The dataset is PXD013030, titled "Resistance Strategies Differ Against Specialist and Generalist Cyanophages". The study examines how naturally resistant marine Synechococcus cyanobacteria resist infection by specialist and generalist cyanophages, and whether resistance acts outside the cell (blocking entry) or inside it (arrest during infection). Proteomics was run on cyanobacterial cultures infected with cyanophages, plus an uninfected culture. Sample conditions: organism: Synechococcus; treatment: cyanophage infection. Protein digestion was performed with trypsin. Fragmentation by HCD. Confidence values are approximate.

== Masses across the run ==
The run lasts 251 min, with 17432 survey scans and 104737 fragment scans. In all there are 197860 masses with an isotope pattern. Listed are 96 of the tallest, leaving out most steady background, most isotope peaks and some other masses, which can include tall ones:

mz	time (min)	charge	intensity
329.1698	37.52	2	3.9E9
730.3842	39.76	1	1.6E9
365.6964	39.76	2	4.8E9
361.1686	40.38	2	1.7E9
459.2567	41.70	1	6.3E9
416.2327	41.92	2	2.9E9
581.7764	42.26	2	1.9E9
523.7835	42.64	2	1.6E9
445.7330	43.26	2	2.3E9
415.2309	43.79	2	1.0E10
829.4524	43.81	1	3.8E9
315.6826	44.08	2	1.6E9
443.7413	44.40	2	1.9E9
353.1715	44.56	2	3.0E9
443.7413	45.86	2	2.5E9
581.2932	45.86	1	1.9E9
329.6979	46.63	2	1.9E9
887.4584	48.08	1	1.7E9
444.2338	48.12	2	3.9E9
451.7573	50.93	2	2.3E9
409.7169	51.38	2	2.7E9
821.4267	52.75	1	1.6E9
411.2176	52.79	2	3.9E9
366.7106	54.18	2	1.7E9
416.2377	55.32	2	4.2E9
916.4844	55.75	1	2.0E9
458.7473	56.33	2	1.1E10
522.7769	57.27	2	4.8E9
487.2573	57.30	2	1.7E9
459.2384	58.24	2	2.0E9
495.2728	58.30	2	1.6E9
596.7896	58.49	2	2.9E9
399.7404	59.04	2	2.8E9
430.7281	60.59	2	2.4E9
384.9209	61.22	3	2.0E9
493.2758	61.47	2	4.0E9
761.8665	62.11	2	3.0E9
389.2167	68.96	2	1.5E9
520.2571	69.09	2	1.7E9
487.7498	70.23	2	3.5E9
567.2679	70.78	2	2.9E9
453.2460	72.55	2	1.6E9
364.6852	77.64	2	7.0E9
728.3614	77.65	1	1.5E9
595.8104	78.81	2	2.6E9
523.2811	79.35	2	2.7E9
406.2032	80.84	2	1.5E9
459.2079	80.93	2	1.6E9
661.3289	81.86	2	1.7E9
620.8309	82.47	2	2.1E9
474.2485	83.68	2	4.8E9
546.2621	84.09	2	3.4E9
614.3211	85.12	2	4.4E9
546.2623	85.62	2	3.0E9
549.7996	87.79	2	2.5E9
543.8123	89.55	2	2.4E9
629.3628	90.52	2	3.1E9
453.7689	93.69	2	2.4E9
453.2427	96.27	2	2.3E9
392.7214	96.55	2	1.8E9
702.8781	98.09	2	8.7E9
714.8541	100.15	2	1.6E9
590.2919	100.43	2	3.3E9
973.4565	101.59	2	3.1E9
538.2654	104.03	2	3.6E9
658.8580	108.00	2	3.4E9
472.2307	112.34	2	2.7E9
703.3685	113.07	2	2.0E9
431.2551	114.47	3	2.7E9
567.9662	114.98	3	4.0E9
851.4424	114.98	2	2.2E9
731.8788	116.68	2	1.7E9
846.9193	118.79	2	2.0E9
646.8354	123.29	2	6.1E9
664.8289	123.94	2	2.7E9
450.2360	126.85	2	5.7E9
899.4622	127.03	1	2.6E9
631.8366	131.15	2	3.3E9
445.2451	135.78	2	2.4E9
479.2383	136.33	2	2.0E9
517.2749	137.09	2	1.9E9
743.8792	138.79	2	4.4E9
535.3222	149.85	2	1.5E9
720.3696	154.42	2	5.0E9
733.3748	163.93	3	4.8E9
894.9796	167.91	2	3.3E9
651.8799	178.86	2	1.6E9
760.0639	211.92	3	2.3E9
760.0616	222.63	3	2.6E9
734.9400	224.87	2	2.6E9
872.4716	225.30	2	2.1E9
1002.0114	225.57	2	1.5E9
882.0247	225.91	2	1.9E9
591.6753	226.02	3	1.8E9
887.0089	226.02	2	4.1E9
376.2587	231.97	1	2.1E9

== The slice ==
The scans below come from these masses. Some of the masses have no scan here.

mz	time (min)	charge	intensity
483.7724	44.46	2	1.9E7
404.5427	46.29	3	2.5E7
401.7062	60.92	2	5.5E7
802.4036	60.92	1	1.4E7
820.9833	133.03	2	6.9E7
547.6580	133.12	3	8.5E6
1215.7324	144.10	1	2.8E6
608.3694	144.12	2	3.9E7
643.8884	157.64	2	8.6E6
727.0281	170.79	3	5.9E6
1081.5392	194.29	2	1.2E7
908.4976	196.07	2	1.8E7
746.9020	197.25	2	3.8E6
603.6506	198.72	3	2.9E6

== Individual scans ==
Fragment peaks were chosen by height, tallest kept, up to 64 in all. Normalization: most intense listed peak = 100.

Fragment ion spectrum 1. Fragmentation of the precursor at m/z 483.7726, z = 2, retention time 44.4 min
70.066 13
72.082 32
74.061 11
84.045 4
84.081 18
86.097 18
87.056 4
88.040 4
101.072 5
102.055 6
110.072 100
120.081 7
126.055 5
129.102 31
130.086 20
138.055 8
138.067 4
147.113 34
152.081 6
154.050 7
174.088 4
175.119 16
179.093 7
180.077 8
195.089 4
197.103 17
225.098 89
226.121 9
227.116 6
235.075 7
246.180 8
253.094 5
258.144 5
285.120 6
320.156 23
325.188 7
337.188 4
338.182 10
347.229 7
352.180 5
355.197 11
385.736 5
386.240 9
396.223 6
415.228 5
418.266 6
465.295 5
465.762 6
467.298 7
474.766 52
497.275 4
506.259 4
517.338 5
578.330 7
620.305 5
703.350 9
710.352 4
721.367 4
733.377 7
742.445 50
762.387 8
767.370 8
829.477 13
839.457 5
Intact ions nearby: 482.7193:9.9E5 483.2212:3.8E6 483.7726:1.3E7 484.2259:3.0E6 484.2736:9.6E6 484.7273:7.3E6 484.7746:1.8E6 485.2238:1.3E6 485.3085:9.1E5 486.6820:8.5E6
Fragment matches:
mz,ion
147.113,y(1)
347.229,y(3)
418.266,y(4)
517.338,y(5)
742.445,y(7)
829.477,y(8)
225.098,b(2)
129.102,y(1)-H2O
130.086,y(1)-NH3
197.103,a(2)
474.766,precursor-H2O^2
226.121,internal-PQ
258.144,internal-VAS
325.188,internal-PQV
396.223,internal-PQVA
70.066,imm P
72.082,imm V
84.045,imm Q-NH3
84.081,imm K-NH3
86.097,imm L/I
101.072,imm Q
110.072,imm H
Peptide call: HSPQVASIK
Posterior probability: 95%

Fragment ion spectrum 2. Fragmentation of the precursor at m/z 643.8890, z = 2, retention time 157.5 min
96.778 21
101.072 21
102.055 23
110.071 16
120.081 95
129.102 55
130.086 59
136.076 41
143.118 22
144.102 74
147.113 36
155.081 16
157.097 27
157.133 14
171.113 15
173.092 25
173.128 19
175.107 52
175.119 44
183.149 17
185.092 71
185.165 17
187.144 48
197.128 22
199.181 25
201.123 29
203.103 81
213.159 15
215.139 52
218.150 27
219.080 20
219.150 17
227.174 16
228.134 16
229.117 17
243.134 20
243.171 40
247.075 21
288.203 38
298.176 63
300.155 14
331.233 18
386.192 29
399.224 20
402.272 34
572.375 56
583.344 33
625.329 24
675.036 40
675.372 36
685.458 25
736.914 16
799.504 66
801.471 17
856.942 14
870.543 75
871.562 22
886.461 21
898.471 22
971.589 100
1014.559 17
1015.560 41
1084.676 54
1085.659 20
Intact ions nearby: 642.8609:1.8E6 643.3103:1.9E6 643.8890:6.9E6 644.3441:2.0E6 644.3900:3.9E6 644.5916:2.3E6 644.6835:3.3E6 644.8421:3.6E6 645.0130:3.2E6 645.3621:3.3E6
Fragment matches:
mz,ion
147.113,y(1)
218.150,y(2)
331.233,y(3)
402.272,y(4)
572.375,y(6)
685.458,y(7)
799.504,y(8)
870.543,y(9)
971.589,y(10)
1084.676,y(11)
203.103,b(2)
129.102,y(1)-H2O
130.086,y(1)-NH3
201.123,y(2)-NH3
185.092,b(2)-H2O
298.176,b(3)-H2O
399.224,b(4)-H2O
175.107,a(2)
143.118,internal-LG-CO
155.081,internal-TA-H2O
171.113,internal-LG
173.092,internal-TA
187.144,internal-TL-CO
197.128,internal-TL-H2O
215.139,internal-TL
228.134,internal-NL
Peptide call: TTLTANLGIALAK
Posterior probability: 99%

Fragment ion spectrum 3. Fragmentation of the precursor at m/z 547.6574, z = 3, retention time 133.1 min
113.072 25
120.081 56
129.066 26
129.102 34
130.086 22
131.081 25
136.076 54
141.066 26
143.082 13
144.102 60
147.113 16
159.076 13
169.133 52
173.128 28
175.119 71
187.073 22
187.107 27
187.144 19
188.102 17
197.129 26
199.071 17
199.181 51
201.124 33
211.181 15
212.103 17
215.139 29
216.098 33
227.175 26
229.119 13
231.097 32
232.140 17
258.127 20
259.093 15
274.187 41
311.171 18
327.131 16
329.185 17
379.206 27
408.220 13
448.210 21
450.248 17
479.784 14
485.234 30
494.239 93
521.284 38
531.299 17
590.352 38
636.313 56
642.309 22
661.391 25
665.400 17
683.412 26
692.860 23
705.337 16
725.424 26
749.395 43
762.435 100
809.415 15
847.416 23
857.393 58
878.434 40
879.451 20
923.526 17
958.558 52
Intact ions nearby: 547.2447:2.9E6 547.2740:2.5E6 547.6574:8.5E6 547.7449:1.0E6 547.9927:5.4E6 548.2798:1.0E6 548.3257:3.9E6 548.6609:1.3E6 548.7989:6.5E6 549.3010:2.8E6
Fragment matches:
mz,ion
147.113,y(1)
590.352,y(6)
661.391,y(7)
762.435,y(8)
958.558,y(10)
479.784,y(10)^2
227.175,b(2)
683.412,b(7)
129.102,y(1)-H2O
130.086,y(1)-NH3
665.400,b(7)-H2O
199.181,a(2)
Peptide call: LLGATVQPVTAGTATLK
Posterior probability: 90%

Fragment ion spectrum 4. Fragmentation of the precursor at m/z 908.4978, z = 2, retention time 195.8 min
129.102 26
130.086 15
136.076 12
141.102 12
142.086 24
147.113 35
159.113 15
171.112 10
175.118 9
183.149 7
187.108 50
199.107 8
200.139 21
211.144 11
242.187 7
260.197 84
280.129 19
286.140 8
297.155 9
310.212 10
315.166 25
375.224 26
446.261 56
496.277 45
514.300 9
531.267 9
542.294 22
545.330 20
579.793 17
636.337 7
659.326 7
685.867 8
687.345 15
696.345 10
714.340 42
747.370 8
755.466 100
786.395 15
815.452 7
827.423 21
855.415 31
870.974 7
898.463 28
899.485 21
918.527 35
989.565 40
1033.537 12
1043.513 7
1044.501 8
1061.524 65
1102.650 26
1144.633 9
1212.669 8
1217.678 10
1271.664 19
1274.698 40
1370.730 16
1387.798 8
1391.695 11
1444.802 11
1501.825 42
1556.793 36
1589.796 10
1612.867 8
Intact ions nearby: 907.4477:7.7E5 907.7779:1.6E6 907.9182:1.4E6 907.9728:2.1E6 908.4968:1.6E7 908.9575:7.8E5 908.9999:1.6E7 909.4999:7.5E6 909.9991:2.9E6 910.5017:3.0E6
Fragment matches:
mz,ion
147.113,y(1)
260.197,y(2)
375.224,y(3)
446.261,y(4)
545.330,y(5)
755.466,y(7)
918.527,y(8)
989.565,y(9)
1102.650,y(10)
1217.678,y(11)
1274.698,y(12)
1444.802,y(14)
1501.825,y(15)
315.166,b(2)
542.294,b(5)
714.340,b(7)
827.423,b(8)
898.463,b(9)
1061.524,b(10)
531.267,b(10)^2
579.793,b(11)^2
1271.664,b(12)
636.337,b(12)^2
1370.730,b(13)
685.867,b(13)^2
1556.793,b(15)
129.102,y(1)-H2O
130.086,y(1)-NH3
242.187,y(2)-H2O
297.155,b(2)-H2O
1043.513,b(10)-H2O
1044.501,b(10)-NH3
514.300,a(5)
1033.537,a(10)
899.485,precursor-H2O^2
171.112,internal-GL
183.149,internal-PL-CO
211.144,internal-PL
286.140,internal-LGD
310.212,internal-PLV
496.277,internal-PLVAD
136.076,imm Y
Peptide call: KE[Carbamidomethyl]GGLGDLAYPLVADLK
Posterior probability: 35%
Lower-ranked matches: [Carbamidomethyl]-KEGGLGDLAYPLVADLK, probability 25%; K[Carbamidomethyl]EGGLGDLAYPLVADLK, probability 15%; something else, probability 25%
The peaks do not settle the modification site.

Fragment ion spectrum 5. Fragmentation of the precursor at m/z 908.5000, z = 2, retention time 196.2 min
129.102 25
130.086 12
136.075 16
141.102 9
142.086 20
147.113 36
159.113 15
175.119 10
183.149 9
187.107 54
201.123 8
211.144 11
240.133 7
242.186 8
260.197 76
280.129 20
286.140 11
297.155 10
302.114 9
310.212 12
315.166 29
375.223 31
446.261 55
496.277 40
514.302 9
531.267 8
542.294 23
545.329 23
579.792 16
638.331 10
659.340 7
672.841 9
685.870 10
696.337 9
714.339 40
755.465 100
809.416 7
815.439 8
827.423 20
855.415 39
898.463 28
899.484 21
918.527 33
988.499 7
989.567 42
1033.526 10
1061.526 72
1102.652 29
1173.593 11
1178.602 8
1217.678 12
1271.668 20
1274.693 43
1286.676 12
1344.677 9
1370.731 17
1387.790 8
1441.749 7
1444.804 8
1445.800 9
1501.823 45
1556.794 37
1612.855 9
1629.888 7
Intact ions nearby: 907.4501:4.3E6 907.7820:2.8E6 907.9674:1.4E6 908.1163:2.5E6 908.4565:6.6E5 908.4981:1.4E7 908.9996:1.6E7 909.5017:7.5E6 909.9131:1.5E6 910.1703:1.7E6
Fragment matches:
mz,ion
147.113,y(1)
260.197,y(2)
375.223,y(3)
446.261,y(4)
545.329,y(5)
755.465,y(7)
918.527,y(8)
989.567,y(9)
1102.652,y(10)
1217.678,y(11)
1274.693,y(12)
1387.790,y(13)
1444.804,y(14)
1501.823,y(15)
315.166,b(2)
542.294,b(5)
714.339,b(7)
827.423,b(8)
898.463,b(9)
1061.526,b(10)
531.267,b(10)^2
579.792,b(11)^2
1271.668,b(12)
1370.731,b(13)
685.870,b(13)^2
1556.794,b(15)
129.102,y(1)-H2O
130.086,y(1)-NH3
242.186,y(2)-H2O
297.155,b(2)-H2O
696.337,b(7)-H2O
809.416,b(8)-H2O
514.302,a(5)
1033.526,a(10)
899.484,precursor-H2O^2
183.149,internal-PL-CO
211.144,internal-PL
286.140,internal-LGD
310.212,internal-PLV
496.277,internal-PLVAD
136.075,imm Y
1445.800,y(14) isotope
Peptide call: KE[Carbamidomethyl]GGLGDLAYPLVADLK
Posterior probability: 35%
Lower-ranked matches: [Carbamidomethyl]-KEGGLGDLAYPLVADLK, probability 20%; K[Carbamidomethyl]EGGLGDLAYPLVADLK, probability 20%; something else, probability 25%
The peaks do not settle the modification site.

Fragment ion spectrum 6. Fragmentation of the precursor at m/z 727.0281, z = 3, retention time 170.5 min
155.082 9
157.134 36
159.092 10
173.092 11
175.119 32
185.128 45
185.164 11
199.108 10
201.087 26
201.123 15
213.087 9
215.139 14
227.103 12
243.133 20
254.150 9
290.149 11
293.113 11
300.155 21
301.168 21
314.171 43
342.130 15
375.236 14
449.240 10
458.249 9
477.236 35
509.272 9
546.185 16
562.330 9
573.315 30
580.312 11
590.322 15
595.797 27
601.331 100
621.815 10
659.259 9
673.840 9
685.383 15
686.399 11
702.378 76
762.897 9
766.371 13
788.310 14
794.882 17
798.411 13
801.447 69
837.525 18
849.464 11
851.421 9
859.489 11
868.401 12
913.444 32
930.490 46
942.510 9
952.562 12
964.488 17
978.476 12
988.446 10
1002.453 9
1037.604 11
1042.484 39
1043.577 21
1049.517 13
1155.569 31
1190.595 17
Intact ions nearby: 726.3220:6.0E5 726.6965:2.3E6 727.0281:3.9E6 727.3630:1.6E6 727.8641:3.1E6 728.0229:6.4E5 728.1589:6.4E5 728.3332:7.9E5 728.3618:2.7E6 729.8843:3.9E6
Fragment matches:
mz,ion
175.119,y(1)
375.236,y(3)
601.331,y(5)
301.168,y(5)^2
702.378,y(6)
801.447,y(7)
930.490,y(8)
1043.577,y(9)
1190.595,y(10)
766.371,y(13)^2
794.882,y(14)^2
851.421,y(15)^2
185.128,b(2)
314.171,b(3)
477.236,b(4)
590.322,b(5)
157.134,a(2)
449.240,a(4)
562.330,a(5)
155.082,internal-GP
199.108,internal-TP
201.123,internal-VT
213.087,internal-PD
215.139,internal-LE-CO
227.103,internal-PE
243.133,internal-LE
293.113,internal-EY
342.130,internal-PDE
Peptide call: ALEYIGPDEM[Oxidation]LEVTPESIR at M+1
Posterior probability: 99%

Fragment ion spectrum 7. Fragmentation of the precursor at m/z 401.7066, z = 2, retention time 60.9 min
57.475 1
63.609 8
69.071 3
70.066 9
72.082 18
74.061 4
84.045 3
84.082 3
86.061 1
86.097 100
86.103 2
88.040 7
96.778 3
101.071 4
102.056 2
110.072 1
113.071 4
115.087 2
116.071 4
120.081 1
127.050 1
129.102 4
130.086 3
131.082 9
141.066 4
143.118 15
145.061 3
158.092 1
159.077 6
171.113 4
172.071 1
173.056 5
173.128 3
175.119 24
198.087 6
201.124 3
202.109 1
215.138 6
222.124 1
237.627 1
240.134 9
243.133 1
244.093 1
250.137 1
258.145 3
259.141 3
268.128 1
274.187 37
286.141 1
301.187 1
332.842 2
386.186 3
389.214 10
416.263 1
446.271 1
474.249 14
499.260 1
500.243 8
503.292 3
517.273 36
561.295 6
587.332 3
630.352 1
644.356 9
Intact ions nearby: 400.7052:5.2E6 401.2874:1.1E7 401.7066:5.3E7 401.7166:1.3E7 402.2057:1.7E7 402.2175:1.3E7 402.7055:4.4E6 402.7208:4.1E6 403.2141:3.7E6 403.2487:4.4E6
Fragment matches:
mz,ion
175.119,y(1)
274.187,y(2)
389.214,y(3)
517.273,y(4)
259.141,y(4)^2
630.352,y(5)
173.056,b(2)
286.141,b(3)
158.092,y(1)-NH3
499.260,y(4)-H2O
500.243,y(4)-NH3
250.137,y(4)-H2O^2
268.128,b(3)-H2O
88.040,a(1)
145.061,a(2)
258.145,a(3)
143.118,internal-GI-CO
171.113,internal-GI
244.093,internal-QD
72.082,imm V
84.045,imm Q-NH3
86.097,imm L/I
101.071,imm Q
Peptide call: DGIQDVR
Posterior probability: 85%
Lower-ranked matches: something else, probability 15%

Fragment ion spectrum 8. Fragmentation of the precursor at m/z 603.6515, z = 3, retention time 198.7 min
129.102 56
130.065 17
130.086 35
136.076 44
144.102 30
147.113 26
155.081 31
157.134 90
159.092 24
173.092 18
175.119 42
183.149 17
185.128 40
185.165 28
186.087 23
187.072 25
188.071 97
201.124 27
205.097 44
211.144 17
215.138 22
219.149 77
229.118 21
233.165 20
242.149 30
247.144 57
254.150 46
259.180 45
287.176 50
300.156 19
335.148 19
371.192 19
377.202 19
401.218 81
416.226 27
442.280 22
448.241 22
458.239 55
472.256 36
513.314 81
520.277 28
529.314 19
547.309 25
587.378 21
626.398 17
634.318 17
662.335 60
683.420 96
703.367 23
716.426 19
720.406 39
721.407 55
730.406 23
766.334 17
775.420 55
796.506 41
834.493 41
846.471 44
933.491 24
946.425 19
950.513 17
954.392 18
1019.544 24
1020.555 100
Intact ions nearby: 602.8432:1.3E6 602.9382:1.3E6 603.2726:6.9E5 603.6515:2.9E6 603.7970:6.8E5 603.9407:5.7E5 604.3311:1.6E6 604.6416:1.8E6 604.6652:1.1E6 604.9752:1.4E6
Fragment matches: -
Peptide call: unidentified

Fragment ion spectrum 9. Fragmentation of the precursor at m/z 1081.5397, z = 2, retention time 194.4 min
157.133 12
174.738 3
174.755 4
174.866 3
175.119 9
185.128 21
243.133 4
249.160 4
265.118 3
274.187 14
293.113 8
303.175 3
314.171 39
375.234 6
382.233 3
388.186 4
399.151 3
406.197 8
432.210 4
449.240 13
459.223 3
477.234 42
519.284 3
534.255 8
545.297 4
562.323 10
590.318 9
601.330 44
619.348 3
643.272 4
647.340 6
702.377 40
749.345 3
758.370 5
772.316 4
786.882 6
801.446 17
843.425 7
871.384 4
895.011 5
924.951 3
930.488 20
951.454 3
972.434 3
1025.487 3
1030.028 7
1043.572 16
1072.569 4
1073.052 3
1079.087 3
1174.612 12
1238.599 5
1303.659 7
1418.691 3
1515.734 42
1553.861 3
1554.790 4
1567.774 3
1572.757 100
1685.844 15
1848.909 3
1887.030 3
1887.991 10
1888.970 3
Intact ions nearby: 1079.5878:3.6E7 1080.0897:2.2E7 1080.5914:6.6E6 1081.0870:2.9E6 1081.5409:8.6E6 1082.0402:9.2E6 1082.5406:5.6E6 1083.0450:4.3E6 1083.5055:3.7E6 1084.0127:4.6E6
Fragment matches:
mz,ion
175.119,y(1)
375.234,y(3)
601.330,y(5)
702.377,y(6)
801.446,y(7)
930.488,y(8)
1043.572,y(9)
1174.612,y(10)
1303.659,y(11)
1418.691,y(12)
1515.734,y(13)
758.370,y(13)^2
1572.757,y(14)
786.882,y(14)^2
1685.844,y(15)
843.425,y(15)^2
1848.909,y(16)
924.951,y(16)^2
185.128,b(2)
314.171,b(3)
477.234,b(4)
590.318,b(5)
647.340,b(6)
459.223,b(4)-H2O
157.133,a(2)
449.240,a(4)
562.323,a(5)
619.348,a(6)
243.133,internal-LE
265.118,internal-EY-CO
293.113,internal-EY
388.186,internal-LEY-H2O
399.151,internal-GPDE
406.197,internal-LEY
519.284,internal-LEYI
Peptide call: ALEYIGPDEMLEVTPESIR
Posterior probability: 99%

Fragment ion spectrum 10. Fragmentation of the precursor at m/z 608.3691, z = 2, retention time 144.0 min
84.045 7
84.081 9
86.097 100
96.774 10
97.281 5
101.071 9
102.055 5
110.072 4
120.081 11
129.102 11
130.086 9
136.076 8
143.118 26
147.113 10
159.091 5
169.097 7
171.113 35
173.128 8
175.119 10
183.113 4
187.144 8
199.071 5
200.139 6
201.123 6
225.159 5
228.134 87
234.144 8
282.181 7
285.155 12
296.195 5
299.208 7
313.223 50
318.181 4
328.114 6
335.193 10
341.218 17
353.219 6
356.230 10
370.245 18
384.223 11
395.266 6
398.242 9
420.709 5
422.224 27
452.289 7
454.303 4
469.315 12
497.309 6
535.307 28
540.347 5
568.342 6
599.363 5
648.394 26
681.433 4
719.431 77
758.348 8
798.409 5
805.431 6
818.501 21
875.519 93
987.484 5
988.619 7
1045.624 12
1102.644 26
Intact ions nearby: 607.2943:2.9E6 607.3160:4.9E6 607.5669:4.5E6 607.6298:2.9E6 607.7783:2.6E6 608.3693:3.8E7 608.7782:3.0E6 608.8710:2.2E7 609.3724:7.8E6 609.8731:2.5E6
Fragment matches:
mz,ion
147.113,y(1)
234.144,y(2)
335.193,y(3)
422.224,y(4)
535.307,y(5)
648.394,y(6)
719.431,y(7)
818.501,y(8)
875.519,y(9)
1045.624,y(11)
1102.644,y(12)
171.113,b(2)
228.134,b(3)
341.218,b(4)
398.242,b(5)
497.309,b(6)
568.342,b(7)
681.433,b(8)
129.102,y(1)-H2O
130.086,y(1)-NH3
143.118,a(2)
200.139,a(3)
313.223,a(4)
370.245,a(5)
469.315,a(6)
540.347,a(7)
599.363,precursor-H2O^2
173.128,internal-IS-CO
183.113,internal-IS-H2O
201.123,internal-IS
285.155,internal-GGLG
84.081,imm K-NH3
86.097,imm L/I
Peptide call: LGGLGVAIISTSK
Posterior probability: 99%

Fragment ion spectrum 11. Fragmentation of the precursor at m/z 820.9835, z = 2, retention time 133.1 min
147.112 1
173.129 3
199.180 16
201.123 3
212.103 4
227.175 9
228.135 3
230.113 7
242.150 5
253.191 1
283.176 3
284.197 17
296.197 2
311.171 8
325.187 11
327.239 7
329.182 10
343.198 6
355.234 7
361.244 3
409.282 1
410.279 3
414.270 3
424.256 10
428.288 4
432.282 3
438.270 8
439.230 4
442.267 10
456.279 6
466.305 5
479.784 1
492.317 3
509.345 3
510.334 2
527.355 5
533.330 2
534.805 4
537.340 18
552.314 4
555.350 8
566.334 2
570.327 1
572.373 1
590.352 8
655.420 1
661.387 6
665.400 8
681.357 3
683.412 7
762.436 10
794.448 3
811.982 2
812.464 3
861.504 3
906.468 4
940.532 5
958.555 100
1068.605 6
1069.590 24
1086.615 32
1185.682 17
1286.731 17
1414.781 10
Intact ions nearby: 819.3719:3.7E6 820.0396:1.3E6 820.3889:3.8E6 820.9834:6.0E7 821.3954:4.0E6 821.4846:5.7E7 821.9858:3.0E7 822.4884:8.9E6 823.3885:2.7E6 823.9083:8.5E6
The same neutral mass as scan 3, in a different charge state and at about the same time. Recurring here: that scan's b(2), b(7), y(1), y(6), y(7), y(8), y(10) and y(10)^2.
Fragment matches:
mz,ion
147.112,y(1)
361.244,y(3)
432.282,y(4)
533.330,y(5)
590.352,y(6)
661.387,y(7)
762.436,y(8)
861.504,y(9)
958.555,y(10)
479.784,y(10)^2
1086.615,y(11)
1185.682,y(12)
1286.731,y(13)
1414.781,y(15)
227.175,b(2)
284.197,b(3)
355.234,b(4)
456.279,b(5)
555.350,b(6)
683.412,b(7)
414.270,y(4)-H2O
1068.605,y(11)-H2O
1069.590,y(11)-NH3
534.805,y(11)-H2O^2
438.270,b(5)-H2O
537.340,b(6)-H2O
665.400,b(7)-H2O
199.180,a(2)
327.239,a(4)
428.288,a(5)
527.355,a(6)
655.420,a(7)
811.982,precursor-H2O^2
812.464,precursor-NH3^2
173.129,internal-TV-CO
201.123,internal-TV
212.103,internal-GAT-H2O
228.135,internal-VQ
230.113,internal-GAT
242.150,internal-LGA
311.171,internal-TVQ-H2O
325.187,internal-VQP
329.182,internal-TVQ
343.198,internal-LGAT
424.256,internal-VQPV
Peptide call: LLGATVQPVTAGTATLK
Posterior probability: 99%

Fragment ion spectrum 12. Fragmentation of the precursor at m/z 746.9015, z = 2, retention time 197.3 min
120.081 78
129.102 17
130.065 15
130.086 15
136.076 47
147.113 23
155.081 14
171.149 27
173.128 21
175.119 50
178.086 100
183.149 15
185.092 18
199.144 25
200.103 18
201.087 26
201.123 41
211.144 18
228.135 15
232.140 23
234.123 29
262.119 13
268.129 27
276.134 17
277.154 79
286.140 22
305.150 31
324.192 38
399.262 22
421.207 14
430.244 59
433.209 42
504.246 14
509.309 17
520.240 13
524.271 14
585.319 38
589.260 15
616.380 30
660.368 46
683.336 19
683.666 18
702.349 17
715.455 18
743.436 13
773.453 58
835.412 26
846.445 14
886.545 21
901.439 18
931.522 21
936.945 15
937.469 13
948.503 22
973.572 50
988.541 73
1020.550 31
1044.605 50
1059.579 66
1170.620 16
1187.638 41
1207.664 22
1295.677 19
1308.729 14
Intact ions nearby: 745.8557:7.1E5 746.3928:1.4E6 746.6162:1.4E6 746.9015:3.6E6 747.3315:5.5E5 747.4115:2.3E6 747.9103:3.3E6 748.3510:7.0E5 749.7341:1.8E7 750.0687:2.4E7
Fragment matches:
mz,ion
175.119,y(1)
660.368,y(6)
773.453,y(7)
886.545,y(8)
973.572,y(9)
1044.605,y(10)
1207.664,y(11)
1308.729,y(12)
185.092,b(2)
286.140,b(3)
520.240,b(5)
268.129,b(3)-H2O
589.260,b(6)-H2O
702.349,b(7)-H2O
136.076,imm Y
Peptide call: PSTYASIIGTIVDR
Posterior probability: 99%

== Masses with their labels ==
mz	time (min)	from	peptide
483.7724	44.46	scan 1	HSPQVASIK
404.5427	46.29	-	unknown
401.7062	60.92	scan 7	DGIQDVR
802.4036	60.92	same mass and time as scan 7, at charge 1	DGIQDVR
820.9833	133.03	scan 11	LLGATVQPVTAGTATLK
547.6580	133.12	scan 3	LLGATVQPVTAGTATLK
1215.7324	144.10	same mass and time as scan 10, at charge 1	LGGLGVAIISTSK
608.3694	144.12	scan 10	LGGLGVAIISTSK
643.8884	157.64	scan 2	TTLTANLGIALAK
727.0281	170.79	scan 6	ALEYIGPDEM[Oxidation]LEVTPESIR at M+1
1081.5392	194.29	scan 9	ALEYIGPDEMLEVTPESIR
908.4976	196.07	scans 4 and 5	KE[Carbamidomethyl]GGLGDLAYPLVADLK (only a guess)
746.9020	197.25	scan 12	PSTYASIIGTIVDR
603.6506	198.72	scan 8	unknown